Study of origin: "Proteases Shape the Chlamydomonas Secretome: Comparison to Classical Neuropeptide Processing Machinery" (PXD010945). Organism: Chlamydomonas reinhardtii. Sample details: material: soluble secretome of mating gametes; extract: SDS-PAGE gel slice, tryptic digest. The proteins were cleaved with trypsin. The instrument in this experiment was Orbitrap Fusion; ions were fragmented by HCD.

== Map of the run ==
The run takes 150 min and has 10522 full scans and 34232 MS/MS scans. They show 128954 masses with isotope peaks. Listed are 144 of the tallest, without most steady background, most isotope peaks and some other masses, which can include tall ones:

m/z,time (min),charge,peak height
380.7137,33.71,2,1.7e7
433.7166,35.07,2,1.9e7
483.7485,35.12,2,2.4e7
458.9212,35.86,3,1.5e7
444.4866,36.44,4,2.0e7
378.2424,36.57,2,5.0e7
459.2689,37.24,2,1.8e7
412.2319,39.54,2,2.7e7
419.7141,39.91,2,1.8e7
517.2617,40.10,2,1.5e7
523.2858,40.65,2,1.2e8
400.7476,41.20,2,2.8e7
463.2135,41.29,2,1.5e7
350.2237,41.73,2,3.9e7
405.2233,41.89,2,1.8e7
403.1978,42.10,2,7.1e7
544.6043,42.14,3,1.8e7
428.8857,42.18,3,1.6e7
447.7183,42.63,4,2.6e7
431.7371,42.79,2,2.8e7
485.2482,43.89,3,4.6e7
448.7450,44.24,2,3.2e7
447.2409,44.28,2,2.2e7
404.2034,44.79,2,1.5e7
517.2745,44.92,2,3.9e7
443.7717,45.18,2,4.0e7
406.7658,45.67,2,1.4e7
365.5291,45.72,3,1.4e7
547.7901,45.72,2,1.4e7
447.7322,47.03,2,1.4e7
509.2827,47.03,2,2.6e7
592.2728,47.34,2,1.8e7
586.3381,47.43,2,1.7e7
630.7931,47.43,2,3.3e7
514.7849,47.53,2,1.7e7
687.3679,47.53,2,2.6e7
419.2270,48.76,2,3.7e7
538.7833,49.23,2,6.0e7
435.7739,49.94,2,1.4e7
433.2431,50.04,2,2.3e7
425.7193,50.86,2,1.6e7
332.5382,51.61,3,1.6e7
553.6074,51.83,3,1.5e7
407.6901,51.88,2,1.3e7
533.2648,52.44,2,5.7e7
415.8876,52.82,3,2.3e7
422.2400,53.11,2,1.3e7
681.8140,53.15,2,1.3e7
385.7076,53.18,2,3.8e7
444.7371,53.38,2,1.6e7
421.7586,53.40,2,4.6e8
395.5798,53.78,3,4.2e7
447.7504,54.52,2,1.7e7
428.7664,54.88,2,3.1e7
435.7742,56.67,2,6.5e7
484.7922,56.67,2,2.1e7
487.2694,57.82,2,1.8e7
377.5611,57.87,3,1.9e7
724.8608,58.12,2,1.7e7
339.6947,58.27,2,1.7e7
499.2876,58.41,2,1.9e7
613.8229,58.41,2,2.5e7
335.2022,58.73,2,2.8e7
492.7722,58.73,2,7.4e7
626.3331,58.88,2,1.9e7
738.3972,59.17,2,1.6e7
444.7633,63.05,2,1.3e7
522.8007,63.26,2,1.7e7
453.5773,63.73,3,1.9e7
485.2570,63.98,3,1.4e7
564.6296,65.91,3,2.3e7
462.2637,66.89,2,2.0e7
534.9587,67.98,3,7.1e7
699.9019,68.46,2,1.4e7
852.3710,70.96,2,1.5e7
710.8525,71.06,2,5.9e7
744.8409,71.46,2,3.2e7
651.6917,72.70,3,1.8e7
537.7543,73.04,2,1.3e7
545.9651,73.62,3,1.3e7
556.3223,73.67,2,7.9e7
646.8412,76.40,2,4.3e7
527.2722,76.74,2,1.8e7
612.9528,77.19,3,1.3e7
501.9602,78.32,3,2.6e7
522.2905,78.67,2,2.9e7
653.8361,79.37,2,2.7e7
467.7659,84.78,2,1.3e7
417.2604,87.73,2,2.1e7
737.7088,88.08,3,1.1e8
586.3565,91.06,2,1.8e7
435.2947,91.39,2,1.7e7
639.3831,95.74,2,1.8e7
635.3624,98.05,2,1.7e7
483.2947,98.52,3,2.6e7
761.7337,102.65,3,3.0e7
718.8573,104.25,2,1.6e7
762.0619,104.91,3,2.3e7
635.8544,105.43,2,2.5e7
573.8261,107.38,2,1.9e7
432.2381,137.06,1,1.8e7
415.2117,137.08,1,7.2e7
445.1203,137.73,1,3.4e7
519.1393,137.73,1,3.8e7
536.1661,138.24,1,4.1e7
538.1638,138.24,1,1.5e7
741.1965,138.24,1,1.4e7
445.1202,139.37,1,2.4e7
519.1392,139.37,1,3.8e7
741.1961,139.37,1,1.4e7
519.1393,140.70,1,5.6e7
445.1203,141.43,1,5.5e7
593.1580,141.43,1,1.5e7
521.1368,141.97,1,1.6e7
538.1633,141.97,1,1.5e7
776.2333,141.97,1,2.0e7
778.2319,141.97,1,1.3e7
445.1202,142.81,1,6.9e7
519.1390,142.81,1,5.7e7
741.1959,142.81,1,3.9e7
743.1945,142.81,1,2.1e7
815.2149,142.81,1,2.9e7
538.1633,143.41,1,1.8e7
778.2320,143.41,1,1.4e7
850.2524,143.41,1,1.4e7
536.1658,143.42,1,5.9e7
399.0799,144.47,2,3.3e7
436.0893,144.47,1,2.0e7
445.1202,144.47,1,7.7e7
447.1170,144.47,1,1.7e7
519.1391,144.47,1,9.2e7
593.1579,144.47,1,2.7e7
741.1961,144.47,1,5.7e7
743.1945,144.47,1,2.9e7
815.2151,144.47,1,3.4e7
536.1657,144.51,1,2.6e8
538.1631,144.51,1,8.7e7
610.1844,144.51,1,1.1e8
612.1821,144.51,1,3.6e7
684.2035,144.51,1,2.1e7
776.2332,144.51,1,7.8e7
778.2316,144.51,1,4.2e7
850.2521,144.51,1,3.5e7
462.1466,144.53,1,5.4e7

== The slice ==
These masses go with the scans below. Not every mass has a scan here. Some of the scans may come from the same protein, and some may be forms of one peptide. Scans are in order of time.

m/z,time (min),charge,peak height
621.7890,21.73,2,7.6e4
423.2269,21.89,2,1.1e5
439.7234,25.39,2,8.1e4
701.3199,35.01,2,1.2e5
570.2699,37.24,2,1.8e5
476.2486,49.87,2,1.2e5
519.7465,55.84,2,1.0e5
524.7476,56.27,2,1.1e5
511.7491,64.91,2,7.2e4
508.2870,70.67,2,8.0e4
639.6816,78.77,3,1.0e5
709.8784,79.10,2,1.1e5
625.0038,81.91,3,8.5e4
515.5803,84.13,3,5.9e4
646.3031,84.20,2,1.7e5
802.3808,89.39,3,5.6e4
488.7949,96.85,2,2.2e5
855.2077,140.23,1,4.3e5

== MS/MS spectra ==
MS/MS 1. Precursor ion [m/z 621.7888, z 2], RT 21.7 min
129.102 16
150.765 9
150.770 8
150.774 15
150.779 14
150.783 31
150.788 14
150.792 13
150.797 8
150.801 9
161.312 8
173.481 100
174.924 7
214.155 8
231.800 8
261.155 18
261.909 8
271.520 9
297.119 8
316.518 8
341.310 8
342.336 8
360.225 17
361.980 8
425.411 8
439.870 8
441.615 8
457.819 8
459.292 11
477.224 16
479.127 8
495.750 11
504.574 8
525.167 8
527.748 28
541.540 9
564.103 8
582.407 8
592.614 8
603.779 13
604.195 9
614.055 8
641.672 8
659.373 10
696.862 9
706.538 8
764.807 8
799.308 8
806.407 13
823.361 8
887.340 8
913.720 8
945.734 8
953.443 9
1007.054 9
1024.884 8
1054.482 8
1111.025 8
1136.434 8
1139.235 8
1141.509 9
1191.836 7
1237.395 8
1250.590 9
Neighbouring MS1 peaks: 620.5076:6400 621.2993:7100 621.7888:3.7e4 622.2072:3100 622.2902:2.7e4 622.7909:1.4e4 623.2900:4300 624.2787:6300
Hits: {"TSTM[+15.9949]M[+15.9949]EAVVNK": 0.99}
Protein: V-type proton ATPase subunit C (CHLRE_06g250250v5, A8HYU2)
Labelled peaks:
| m/z | ion |
|---|---|
| 129.10 | y1-H2O |
| 261.16 | y2 |
| 360.23 | y3 |
| 459.29 | y4 |
| 477.22 | y8++ |
| 495.75 | y9-CH4SO++ |
| 527.75 | y9++ |
| 659.37 | y6 |
| 806.41 | y7 |
| 953.44 | y8 |
| 1054.48 | y9 |

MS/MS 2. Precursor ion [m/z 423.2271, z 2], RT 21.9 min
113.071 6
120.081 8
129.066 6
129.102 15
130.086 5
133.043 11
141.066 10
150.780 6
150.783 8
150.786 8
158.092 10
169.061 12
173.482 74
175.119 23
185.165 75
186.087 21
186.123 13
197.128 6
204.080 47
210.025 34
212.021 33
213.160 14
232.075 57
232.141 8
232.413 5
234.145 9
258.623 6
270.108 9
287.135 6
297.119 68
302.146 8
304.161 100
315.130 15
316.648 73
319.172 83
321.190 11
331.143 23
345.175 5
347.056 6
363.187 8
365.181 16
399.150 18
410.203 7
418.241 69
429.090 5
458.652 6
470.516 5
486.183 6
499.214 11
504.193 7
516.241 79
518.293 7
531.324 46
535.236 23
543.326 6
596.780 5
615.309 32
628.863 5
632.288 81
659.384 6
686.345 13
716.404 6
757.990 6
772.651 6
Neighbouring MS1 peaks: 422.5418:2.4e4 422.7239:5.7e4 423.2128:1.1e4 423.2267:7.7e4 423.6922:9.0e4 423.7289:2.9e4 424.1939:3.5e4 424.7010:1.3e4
Hits: {"EGQLVSGR": 0.99}
Protein: S1 motif domain-containing protein (CHLRE_10g428750v5, A0A2K3D9Q2)
Labelled peaks:
| m/z | ion |
|---|---|
| 158.09 | y1-NH3 |
| 169.06 | b2-H2O |
| 175.12 | y1 |
| 232.14 | y2 |
| 287.14 | a3 |
| 297.12 | b3-H2O |
| 302.15 | y3-NH3 |
| 315.13 | b3 |
| 319.17 | y3 |
| 321.19 | y6-H2O++ |
| 410.20 | b4-H2O |
| 418.24 | y4 |
| 531.32 | y5 |
| 659.38 | y6 |
| 716.40 | y7 |
Likely also present: C[+57.0215]AVPDER/2 at m/z 423.69, with b2 232.08, y2 304.16, b3 331.14, y4 516.24, y5 615.31, y6 686.35

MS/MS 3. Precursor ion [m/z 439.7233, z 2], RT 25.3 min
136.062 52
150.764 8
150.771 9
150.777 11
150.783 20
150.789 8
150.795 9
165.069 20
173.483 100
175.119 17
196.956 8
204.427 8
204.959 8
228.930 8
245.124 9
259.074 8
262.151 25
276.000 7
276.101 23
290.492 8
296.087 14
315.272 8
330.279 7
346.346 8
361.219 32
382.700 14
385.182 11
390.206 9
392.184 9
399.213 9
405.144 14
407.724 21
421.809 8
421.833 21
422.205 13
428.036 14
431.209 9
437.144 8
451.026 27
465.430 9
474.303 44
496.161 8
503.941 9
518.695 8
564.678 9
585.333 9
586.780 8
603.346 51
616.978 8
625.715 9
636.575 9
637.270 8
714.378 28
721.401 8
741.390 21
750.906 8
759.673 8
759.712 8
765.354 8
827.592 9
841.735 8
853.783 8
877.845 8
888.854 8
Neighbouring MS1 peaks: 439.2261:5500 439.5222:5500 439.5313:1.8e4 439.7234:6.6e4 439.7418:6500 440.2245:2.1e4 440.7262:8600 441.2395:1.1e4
Hits: {"M[+15.9949]QELVSR": 0.99}
Protein: V-type proton ATPase subunit C (CHLRE_06g250250v5, A8HYU2)
Labelled peaks:
| m/z | ion |
|---|---|
| 175.12 | y1 |
| 245.12 | y2-NH3 |
| 259.07 | b2-NH3 |
| 262.15 | y2 |
| 276.10 | b2 |
| 361.22 | y3 |
| 405.14 | b3 |
| 407.72 | prec-CH4SO++ |
| 431.21 | prec-NH3++ |
| 474.30 | y4 |
| 585.33 | y5-H2O |
| 603.35 | y5 |
| 714.38 | y6-NH3 |

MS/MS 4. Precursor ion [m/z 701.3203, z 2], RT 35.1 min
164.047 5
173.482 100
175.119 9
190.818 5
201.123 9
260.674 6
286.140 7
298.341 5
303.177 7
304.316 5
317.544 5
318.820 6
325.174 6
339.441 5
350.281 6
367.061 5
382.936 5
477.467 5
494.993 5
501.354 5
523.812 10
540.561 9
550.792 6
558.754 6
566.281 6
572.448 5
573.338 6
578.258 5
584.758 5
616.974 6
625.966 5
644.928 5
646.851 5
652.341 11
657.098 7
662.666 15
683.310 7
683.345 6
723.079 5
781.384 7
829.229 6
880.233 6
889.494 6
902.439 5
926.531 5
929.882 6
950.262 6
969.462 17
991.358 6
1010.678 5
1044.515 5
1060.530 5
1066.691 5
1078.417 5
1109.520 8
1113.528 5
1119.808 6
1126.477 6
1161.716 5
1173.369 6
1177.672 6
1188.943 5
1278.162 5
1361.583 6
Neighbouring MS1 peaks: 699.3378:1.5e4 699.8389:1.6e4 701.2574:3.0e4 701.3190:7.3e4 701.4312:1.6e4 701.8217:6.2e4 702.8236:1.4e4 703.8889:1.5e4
Hits: {"VEGM[+15.9949]STESYVQR": 0.99}
Protein: V-type proton ATPase subunit C (CHLRE_06g250250v5, A8HYU2)
Labelled peaks:
| m/z | ion |
|---|---|
| 175.12 | y1 |
| 201.12 | a2 |
| 286.14 | b3 |
| 303.18 | y2 |
| 558.75 | y9++ |
| 578.26 | y10-H2O++ |
| 652.34 | y5 |
| 781.38 | y6 |
| 969.46 | y8 |
| 1109.52 | y10-CH4SO |

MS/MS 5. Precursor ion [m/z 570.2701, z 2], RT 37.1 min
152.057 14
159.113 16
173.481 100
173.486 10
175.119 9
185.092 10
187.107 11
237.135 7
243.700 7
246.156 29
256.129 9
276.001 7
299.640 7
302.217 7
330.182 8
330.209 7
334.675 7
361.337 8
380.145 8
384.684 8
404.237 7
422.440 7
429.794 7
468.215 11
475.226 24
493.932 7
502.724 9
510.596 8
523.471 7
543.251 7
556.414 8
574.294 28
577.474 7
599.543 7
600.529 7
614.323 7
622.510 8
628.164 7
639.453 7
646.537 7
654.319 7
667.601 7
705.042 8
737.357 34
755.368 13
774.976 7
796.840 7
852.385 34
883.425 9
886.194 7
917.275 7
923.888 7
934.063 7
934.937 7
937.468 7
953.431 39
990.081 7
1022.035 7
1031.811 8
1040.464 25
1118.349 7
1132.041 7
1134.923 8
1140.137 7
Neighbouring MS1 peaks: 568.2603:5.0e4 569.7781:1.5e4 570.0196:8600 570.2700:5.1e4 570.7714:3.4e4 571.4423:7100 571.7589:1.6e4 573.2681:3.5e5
Hits: {"VSTDYVNDAR": 0.99}
Protein: glyceraldehyde-3-phosphate dehydrogenase (NADP(+)) (phosphorylating) (CHLRE_07g354200v5, A8JFT3)
Labelled peaks:
| m/z | ion |
|---|---|
| 159.11 | a2 |
| 175.12 | y1 |
| 187.11 | b2 |
| 246.16 | y2 |
| 380.15 | internal-TDY |
| 468.22 | y8-H2O++ |
| 475.23 | y4 |
| 574.29 | y5 |
| 737.36 | y6 |
| 852.39 | y7 |
| 953.43 | y8 |
| 1040.46 | y9 |

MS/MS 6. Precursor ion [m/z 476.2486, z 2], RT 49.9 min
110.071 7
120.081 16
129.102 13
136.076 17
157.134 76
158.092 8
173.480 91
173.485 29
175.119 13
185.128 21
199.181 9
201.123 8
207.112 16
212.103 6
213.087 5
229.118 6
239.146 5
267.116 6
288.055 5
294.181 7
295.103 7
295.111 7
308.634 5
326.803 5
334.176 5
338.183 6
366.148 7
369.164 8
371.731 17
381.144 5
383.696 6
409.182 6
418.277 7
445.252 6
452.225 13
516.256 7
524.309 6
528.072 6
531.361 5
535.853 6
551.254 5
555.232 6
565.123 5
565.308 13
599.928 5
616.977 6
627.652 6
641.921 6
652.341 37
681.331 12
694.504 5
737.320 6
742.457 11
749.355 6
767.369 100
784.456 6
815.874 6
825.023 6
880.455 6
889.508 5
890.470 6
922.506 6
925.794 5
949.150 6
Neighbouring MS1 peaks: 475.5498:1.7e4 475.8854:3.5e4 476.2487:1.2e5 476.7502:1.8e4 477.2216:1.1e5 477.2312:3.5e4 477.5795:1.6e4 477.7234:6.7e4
Hits: {"ALDSINYR": 0.99}
Protein: S1 motif domain-containing protein (CHLRE_10g428750v5, A0A2K3D9Q2)
Labelled peaks:
| m/z | ion |
|---|---|
| 136.08 | imm. Y |
| 157.13 | a2 |
| 158.09 | y1-NH3 |
| 175.12 | y1 |
| 185.13 | b2 |
| 201.12 | internal-SI |
| 229.12 | internal-LD |
| 338.18 | y2 |
| 452.23 | y3 |
| 565.31 | y4 |
| 652.34 | y5 |
| 749.36 | y6-H2O |
| 767.37 | y6 |
| 880.46 | y7 |

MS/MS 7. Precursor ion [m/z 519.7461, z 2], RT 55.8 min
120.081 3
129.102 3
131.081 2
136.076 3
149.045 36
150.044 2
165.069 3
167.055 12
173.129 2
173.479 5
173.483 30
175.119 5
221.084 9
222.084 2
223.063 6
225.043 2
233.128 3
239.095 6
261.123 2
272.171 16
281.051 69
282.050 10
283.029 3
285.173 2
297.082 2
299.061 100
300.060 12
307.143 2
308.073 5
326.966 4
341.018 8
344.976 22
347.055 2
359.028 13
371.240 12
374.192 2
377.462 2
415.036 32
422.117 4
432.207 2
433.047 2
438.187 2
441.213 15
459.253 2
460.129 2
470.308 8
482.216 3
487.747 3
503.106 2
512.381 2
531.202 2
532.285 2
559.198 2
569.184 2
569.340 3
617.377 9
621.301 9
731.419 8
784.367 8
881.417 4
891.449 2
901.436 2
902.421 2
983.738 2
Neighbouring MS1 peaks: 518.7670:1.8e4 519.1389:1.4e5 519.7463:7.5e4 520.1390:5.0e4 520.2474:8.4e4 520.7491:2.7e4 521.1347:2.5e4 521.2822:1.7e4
Hits: {"M[+15.9949]C[+57.0215]NFVVPR": 0.90}
Protein: V-type proton ATPase subunit C (CHLRE_06g250250v5, A8HYU2)
Labelled peaks:
| m/z | ion |
|---|---|
| 120.08 | imm. F |
| 175.12 | y1 |
| 272.17 | y2 |
| 308.07 | b2 |
| 371.24 | y3 |
| 422.12 | b3 |
| 470.31 | y4 |
| 487.75 | prec-CH4SO++ |
| 569.18 | b4 |
| 617.38 | y5 |
| 731.42 | y6 |
| 891.45 | y7 |

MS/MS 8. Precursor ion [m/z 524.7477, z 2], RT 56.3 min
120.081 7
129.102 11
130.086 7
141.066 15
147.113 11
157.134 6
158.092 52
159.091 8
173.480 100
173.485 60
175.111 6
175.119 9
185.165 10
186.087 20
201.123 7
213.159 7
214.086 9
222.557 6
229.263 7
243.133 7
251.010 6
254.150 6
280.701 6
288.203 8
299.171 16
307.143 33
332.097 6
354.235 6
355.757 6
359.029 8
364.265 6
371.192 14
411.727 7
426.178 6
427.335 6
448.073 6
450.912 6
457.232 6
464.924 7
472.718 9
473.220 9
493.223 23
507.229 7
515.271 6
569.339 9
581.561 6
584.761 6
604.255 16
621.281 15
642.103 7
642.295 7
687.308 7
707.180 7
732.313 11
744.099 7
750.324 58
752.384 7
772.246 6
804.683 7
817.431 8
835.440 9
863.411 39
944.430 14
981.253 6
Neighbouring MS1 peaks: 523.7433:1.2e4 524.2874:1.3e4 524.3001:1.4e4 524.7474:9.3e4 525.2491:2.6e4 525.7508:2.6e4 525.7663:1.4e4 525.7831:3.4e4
Hits: {"NALEQWC[+57.0215]K": 0.99}
Protein: V-type proton ATPase subunit C (CHLRE_06g250250v5, A8HYU2)
Labelled peaks:
| m/z | ion |
|---|---|
| 129.10 | y1-H2O |
| 130.09 | y1-NH3 |
| 147.11 | y1 |
| 158.09 | a2 |
| 159.09 | imm. W |
| 186.09 | b2 |
| 299.17 | b3 |
| 307.14 | y2 |
| 371.19 | internal-LEQ |
| 493.22 | y3 |
| 604.26 | y4-NH3 |
| 621.28 | y4 |
| 732.31 | y5-H2O |
| 750.32 | y5 |
| 863.41 | y6 |

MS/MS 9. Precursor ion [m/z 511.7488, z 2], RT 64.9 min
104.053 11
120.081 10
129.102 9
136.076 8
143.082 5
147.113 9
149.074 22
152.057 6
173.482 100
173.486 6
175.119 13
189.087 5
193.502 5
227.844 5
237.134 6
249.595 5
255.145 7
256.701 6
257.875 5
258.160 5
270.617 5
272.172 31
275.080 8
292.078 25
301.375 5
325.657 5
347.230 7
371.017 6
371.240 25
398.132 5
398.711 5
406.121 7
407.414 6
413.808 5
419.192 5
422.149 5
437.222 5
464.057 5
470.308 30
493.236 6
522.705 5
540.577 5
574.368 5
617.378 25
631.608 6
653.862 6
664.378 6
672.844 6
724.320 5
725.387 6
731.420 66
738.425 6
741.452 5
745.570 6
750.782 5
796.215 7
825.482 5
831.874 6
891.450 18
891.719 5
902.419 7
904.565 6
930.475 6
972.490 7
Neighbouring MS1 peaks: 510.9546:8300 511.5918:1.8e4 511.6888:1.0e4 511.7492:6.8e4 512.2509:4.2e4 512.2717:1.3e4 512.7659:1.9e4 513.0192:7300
Relative to scan 7, this peptide measures about 15.99 Da lighter. Recurring here: scan 7's y1, y2, y3, y4, y5, y6 and y7. Moved by the same mass: that scan's b2 to 292.08, b3 to 406.12.
Hits: {"MC[+57.0215]NFVVPR": 0.99}
Protein: V-type proton ATPase subunit C (CHLRE_06g250250v5, A8HYU2)
Labelled peaks:
| m/z | ion |
|---|---|
| 104.05 | imm. M |
| 120.08 | imm. F |
| 175.12 | y1 |
| 255.15 | y2-NH3 |
| 272.17 | y2 |
| 292.08 | b2 |
| 371.24 | y3 |
| 406.12 | b3 |
| 422.15 | internal-C[+57.0215]NF |
| 470.31 | y4 |
| 617.38 | y5 |
| 731.42 | y6 |
| 891.45 | y7 |

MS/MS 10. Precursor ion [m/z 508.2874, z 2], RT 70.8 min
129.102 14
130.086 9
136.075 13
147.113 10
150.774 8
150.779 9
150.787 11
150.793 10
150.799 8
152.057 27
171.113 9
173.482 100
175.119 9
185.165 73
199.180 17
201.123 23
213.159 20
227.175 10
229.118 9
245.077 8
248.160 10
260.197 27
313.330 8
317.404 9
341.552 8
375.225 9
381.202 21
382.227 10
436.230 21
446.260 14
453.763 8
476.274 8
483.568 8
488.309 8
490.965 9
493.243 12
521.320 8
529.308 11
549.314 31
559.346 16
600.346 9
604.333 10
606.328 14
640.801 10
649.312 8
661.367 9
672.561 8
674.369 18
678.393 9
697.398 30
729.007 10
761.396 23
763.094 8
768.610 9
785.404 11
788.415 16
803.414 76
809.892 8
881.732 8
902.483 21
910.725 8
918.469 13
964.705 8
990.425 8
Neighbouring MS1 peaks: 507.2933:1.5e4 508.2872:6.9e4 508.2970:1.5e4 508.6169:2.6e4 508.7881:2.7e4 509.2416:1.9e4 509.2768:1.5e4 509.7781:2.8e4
Hits: {"LVEDIADLK": 0.99}
Protein: Protein kinase domain-containing protein (CHLRE_16g694950v5, A0A2K3CSC4)
Labelled peaks:
| m/z | ion |
|---|---|
| 129.10 | y1-H2O |
| 130.09 | y1-NH3 |
| 147.11 | y1 |
| 185.17 | a2 |
| 213.16 | b2 |
| 260.20 | y2 |
| 375.23 | y3 |
| 446.26 | y4 |
| 559.35 | y5 |
| 674.37 | y6 |
| 785.40 | y7-H2O |
| 803.41 | y7 |
| 902.48 | y8 |

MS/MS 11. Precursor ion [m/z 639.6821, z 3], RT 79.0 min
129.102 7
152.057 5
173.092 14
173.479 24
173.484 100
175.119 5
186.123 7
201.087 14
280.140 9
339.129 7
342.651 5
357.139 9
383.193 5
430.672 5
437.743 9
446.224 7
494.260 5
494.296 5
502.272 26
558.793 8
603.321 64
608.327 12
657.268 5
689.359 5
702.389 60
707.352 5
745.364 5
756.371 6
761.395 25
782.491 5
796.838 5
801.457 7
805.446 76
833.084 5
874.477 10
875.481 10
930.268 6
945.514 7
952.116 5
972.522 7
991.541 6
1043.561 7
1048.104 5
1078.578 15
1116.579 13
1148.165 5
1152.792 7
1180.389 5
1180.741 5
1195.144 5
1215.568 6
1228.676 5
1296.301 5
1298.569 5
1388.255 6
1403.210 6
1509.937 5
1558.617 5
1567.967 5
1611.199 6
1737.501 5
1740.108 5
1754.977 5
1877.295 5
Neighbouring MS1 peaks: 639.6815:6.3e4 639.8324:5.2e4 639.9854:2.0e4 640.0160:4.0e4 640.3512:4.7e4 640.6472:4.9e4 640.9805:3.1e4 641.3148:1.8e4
Hits: {"AAHPGLDVIAGNVVTGAQAR": 0.90}
Protein: Inosine-5'-monophosphate dehydrogenase (CHLRE_14g614300v5, A8JAP7)
Labelled peaks:
| m/z | ion |
|---|---|
| 175.12 | y1 |
| 280.14 | b3 |
| 383.19 | internal-PGLD |
| 437.74 | b9++ |
| 502.27 | y5 |
| 558.79 | b12++ |
| 603.32 | y6 |
| 608.33 | b13++ |
| 702.39 | y7 |
| 761.40 | b8 |
| 801.46 | y8 |
| 874.48 | b9 |
| 875.48 | b9 iso1 |
| 945.51 | b10 |
| 972.52 | y10 |
| 1043.56 | y11 |
| 1116.58 | b12 |

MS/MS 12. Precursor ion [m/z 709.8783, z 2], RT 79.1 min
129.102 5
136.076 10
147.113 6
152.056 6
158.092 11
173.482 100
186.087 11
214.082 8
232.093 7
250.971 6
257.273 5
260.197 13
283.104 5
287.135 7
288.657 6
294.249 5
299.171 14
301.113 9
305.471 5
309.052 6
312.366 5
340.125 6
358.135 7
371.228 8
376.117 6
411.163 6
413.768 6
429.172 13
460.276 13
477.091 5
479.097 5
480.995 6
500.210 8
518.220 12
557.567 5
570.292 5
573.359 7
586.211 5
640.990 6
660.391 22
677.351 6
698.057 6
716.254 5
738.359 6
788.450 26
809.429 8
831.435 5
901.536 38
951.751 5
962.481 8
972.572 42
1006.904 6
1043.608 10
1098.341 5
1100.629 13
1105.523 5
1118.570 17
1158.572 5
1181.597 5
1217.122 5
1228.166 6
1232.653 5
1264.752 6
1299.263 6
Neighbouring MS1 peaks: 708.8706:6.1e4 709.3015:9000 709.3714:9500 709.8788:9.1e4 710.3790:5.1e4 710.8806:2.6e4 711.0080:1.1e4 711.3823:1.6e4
Hits: {"SGSSGAAIQSLAELK": 0.99}
Protein: S1 motif domain-containing protein (CHLRE_10g428750v5, A0A2K3D9Q2)
Labelled peaks:
| m/z | ion |
|---|---|
| 129.10 | y1-H2O |
| 147.11 | y1 |
| 214.08 | b3-H2O |
| 232.09 | b3 |
| 260.20 | y2 |
| 287.14 | internal-SGAA |
| 301.11 | b4-H2O |
| 358.14 | b5-H2O |
| 371.23 | y3-H2O |
| 429.17 | b6-H2O |
| 460.28 | y4 |
| 500.21 | b7-H2O |
| 518.22 | b7 |
| 573.36 | y5 |
| 660.39 | y6 |
| 788.45 | y7 |
| 901.54 | y8 |
| 972.57 | y9 |
| 1043.61 | y10 |
| 1100.63 | y11 |

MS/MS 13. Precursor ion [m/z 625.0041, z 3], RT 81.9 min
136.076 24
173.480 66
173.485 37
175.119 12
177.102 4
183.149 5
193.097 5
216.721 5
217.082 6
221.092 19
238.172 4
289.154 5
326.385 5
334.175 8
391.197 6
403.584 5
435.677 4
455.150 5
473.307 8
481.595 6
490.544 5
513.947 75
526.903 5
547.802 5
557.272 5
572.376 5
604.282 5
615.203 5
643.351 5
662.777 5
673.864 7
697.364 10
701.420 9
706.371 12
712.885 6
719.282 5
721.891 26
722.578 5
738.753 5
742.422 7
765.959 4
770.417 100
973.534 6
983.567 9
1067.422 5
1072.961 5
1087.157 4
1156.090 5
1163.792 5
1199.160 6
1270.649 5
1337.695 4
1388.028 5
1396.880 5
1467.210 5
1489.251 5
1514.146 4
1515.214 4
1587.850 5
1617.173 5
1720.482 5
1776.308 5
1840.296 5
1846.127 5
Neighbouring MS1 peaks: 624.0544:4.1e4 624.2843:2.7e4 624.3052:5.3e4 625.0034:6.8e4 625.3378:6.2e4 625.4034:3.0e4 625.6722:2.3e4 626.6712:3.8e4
Hits: {"YGLPPSFQAAVVRPQDK": 0.90}
Protein: V-type proton ATPase subunit C (CHLRE_06g250250v5, A8HYU2)
Labelled peaks:
| m/z | ion |
|---|---|
| 136.08 | imm. Y |
| 193.10 | a2 |
| 221.09 | b2 |
| 334.18 | b3 |
| 513.95 | y14+++ |
| 547.80 | y10-NH3++ |
| 557.27 | internal-PPSFQ |
| 643.35 | y5 |
| 712.89 | y13-H2O++ |
| 721.89 | y13++ |
| 742.42 | y6 |
| 770.42 | y14++ |
| 983.57 | y9 |
Likely also present: STNM[+15.9949]TWYSGQEVVNLK/3 at m/z 624.96, with y4 473.31, y5 572.38, y6 701.42, y9 973.53

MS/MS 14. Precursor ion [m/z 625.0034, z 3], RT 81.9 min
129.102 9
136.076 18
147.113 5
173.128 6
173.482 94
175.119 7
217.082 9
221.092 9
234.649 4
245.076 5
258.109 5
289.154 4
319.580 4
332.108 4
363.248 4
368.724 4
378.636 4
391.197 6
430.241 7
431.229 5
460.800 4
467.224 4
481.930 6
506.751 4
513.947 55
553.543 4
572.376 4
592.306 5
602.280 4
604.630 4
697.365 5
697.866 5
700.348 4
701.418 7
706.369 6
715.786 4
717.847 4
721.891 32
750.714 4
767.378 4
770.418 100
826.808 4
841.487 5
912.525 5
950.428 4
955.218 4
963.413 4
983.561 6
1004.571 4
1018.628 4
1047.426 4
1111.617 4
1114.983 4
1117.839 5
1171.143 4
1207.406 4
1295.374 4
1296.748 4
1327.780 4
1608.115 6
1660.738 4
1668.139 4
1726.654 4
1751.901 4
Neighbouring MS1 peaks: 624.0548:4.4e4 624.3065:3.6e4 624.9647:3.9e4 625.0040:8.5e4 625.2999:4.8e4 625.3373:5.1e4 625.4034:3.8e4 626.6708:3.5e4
The same precursor as scan 13 and at about the same time. Shared peaks include scan 13's b2, y9, y13++, y14++ and y14+++.
Hits: {"YGLPPSFQAAVVRPQDK": 0.99}
Protein: V-type proton ATPase subunit C (CHLRE_06g250250v5, A8HYU2)
Labelled peaks:
| m/z | ion |
|---|---|
| 129.10 | y1-H2O |
| 136.08 | imm. Y |
| 147.11 | y1 |
| 221.09 | b2 |
| 431.23 | b4 |
| 513.95 | y14+++ |
| 721.89 | y13++ |
| 770.42 | y14++ |
| 841.49 | y7 |
| 912.53 | y8 |
| 983.56 | y9 |
| 1111.62 | y10 |

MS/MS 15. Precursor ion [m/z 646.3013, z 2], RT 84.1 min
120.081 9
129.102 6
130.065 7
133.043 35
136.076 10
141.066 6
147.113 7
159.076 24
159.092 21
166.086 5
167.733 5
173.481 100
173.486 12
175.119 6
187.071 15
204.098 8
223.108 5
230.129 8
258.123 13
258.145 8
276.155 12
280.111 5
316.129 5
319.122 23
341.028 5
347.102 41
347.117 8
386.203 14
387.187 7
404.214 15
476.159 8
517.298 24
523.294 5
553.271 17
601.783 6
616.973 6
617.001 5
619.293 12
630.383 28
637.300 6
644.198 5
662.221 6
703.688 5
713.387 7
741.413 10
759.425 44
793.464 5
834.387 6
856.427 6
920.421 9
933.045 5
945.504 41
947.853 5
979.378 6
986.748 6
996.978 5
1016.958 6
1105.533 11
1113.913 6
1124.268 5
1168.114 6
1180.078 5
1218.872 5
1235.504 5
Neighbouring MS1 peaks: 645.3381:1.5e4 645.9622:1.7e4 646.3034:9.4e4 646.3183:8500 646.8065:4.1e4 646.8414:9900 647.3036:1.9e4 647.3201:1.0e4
Hits: {"DAC[+57.0215]WELLQEK": 0.99}
Protein: V-type proton ATPase subunit C (CHLRE_06g250250v5, A8HYU2)
Labelled peaks:
| m/z | ion |
|---|---|
| 129.10 | y1-H2O |
| 133.04 | imm. C(cam) |
| 147.11 | y1 |
| 159.08 | a2 |
| 159.09 | imm. W |
| 187.07 | b2 |
| 258.15 | y2-H2O |
| 276.16 | y2 |
| 316.13 | internal-WE |
| 319.12 | internal-C[+57.0215]W-CO |
| 347.10 | b3 |
| 347.12 | internal-C[+57.0215]W |
| 386.20 | y3-H2O |
| 387.19 | y3-NH3 |
| 404.21 | y3 |
| 476.16 | internal-C[+57.0215]WE |
| 517.30 | y4 |
| 553.27 | y8++ |
| 630.38 | y5 |
| 637.30 | prec-H2O++ |
| 662.22 | b5 |
| 741.41 | y6-H2O |
| 759.43 | y6 |
| 945.50 | y7 |
| 1105.53 | y8 |

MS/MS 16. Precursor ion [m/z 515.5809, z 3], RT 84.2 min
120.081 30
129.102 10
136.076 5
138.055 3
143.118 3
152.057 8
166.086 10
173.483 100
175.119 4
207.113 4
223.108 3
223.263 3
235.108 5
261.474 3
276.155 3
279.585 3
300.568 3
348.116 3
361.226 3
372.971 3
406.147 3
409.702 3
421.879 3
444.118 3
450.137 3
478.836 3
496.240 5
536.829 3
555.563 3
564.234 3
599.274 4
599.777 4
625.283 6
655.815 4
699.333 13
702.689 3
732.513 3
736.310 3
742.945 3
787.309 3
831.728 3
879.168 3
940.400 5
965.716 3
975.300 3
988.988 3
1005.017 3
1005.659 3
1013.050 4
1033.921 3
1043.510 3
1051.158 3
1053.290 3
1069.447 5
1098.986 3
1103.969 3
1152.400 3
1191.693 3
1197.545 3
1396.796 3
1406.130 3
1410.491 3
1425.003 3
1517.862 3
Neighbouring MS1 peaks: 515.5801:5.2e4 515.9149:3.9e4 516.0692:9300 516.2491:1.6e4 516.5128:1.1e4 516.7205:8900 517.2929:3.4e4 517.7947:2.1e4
Hits: {"FSLKEWEEGYEK": 0.99}
Protein: V-type proton ATPase subunit C (CHLRE_06g250250v5, A8HYU2)
Labelled peaks:
| m/z | ion |
|---|---|
| 120.08 | imm. F |
| 129.10 | y1-H2O |
| 136.08 | imm. Y |
| 207.11 | a2 |
| 235.11 | b2 |
| 276.16 | y2 |
| 496.24 | y4 |
| 599.27 | y9++ |
| 599.78 | y9++ iso1 |
| 625.28 | y5 |
| 655.82 | y10++ |
| 699.33 | y11++ |
| 736.31 | y6-H2O |
| 940.40 | y7 |
| 1069.45 | y8 |
| 1197.55 | y9 |

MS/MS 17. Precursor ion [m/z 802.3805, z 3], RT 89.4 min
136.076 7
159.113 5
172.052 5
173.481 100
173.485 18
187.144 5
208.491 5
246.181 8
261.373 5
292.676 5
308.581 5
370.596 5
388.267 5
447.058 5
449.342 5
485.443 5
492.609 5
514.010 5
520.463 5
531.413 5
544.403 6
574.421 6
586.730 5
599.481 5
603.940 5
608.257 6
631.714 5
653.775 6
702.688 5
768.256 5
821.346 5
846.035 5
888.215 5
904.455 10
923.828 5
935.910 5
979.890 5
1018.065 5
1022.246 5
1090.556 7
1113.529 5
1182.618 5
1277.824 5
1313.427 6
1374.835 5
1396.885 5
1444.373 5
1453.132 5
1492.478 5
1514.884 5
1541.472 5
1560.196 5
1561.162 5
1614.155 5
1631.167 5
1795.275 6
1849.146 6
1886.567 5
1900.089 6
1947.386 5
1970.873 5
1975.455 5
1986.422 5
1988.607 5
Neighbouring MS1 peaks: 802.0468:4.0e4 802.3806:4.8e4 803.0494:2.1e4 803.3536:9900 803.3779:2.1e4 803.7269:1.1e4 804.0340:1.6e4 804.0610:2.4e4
Hits: {"YDSVHGTWGPDVSVDGNC[+57.0215]IVVK with an M+1 precursor": 0.60}
Protein: glyceraldehyde-3-phosphate dehydrogenase (NADP(+)) (phosphorylating) (CHLRE_07g354200v5, A8JFT3), if the peptide is right
Labelled peaks:
| m/z | ion |
|---|---|
| 136.08 | imm. Y |
| 246.18 | y2 |
| 608.26 | b11++ |
| 904.46 | y8 |
| 1090.56 | y10 |

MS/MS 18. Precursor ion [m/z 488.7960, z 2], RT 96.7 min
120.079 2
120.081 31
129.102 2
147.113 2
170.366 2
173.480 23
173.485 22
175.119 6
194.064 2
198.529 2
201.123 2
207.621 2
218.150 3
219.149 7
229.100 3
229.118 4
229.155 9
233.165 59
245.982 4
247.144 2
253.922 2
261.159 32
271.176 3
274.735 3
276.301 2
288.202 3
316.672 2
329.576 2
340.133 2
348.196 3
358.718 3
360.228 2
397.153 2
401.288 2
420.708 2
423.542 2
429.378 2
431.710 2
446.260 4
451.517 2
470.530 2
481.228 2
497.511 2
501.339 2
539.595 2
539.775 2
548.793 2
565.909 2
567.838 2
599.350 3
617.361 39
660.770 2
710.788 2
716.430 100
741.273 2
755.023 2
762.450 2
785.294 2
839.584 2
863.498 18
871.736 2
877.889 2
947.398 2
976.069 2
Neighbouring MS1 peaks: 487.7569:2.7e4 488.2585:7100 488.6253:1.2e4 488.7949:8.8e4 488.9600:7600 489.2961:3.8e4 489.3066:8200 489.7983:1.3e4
Hits: {"LFVESILR": 0.99}
Protein: V-type proton ATPase subunit C (CHLRE_06g250250v5, A8HYU2)
Labelled peaks:
| m/z | ion |
|---|---|
| 120.08 | imm. F |
| 175.12 | y1 |
| 201.12 | internal-SI |
| 219.15 | internal-FV-CO |
| 229.12 | internal-VE |
| 233.17 | a2 |
| 247.14 | internal-FV |
| 261.16 | b2 |
| 271.18 | y2-NH3 |
| 288.20 | y2 |
| 358.72 | y6++ |
| 360.23 | b3 |
| 401.29 | y3 |
| 599.35 | y5-H2O |
| 617.36 | y5 |
| 716.43 | y6 |
| 863.50 | y7 |

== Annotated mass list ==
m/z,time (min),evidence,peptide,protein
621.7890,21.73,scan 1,TSTM[+15.9949]M[+15.9949]EAVVNK,V-type proton ATPase subunit C (A8HYU2)
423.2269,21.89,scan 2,EGQLVSGR,S1 motif domain-containing protein (A0A2K3D9Q2)
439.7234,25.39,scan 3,M[+15.9949]QELVSR,V-type proton ATPase subunit C (A8HYU2)
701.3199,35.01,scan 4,VEGM[+15.9949]STESYVQR,V-type proton ATPase subunit C (A8HYU2)
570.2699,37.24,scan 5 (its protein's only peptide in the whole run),VSTDYVNDAR,glyceraldehyde-3-phosphate dehydrogenase (NADP(+)) (phosphorylating) (A8JFT3) (rests on one peptide)
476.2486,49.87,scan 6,ALDSINYR,S1 motif domain-containing protein (A0A2K3D9Q2)
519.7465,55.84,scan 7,M[+15.9949]C[+57.0215]NFVVPR,V-type proton ATPase subunit C (A8HYU2)
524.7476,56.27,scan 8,NALEQWC[+57.0215]K,V-type proton ATPase subunit C (A8HYU2)
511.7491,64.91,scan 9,MC[+57.0215]NFVVPR,V-type proton ATPase subunit C (A8HYU2)
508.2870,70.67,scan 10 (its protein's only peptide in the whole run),LVEDIADLK,Protein kinase domain-containing protein (A0A2K3CSC4) (rests on one peptide)
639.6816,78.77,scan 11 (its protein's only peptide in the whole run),AAHPGLDVIAGNVVTGAQAR,Inosine-5'-monophosphate dehydrogenase (A8JAP7) (rests on one peptide)
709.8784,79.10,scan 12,SGSSGAAIQSLAELK,S1 motif domain-containing protein (A0A2K3D9Q2)
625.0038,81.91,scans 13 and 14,YGLPPSFQAAVVRPQDK,V-type proton ATPase subunit C (A8HYU2)
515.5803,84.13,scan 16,FSLKEWEEGYEK,V-type proton ATPase subunit C (A8HYU2)
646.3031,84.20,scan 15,DAC[+57.0215]WELLQEK,V-type proton ATPase subunit C (A8HYU2)
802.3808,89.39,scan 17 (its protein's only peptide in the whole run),YDSVHGTWGPDVSVDGNC[+57.0215]IVVK with an M+1 precursor (uncertain),"glyceraldehyde-3-phosphate dehydrogenase (NADP(+)) (phosphorylating) (A8JFT3), if the peptide is right (rests on one peptide)"
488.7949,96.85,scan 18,LFVESILR,V-type proton ATPase subunit C (A8HYU2)
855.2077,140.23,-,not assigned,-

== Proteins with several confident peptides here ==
- Scans 1, 3, 4, 7, 8, 9, 13, 14, 15, 16 and 18: 9 peptides of V-type proton ATPase subunit C (CHLRE_06g250250v5, A8HYU2). These scans cover residues 16-25, 60-70, 89-100, 121-127, 187-206, 272-279 and 297-321 of its 373 residues.
- Scans 2, 6 and 12: 3 peptides of S1 motif domain-containing protein (CHLRE_10g428750v5, A0A2K3D9Q2). These scans cover residues 1613-1635 and 1956-1963 of its 2183 residues.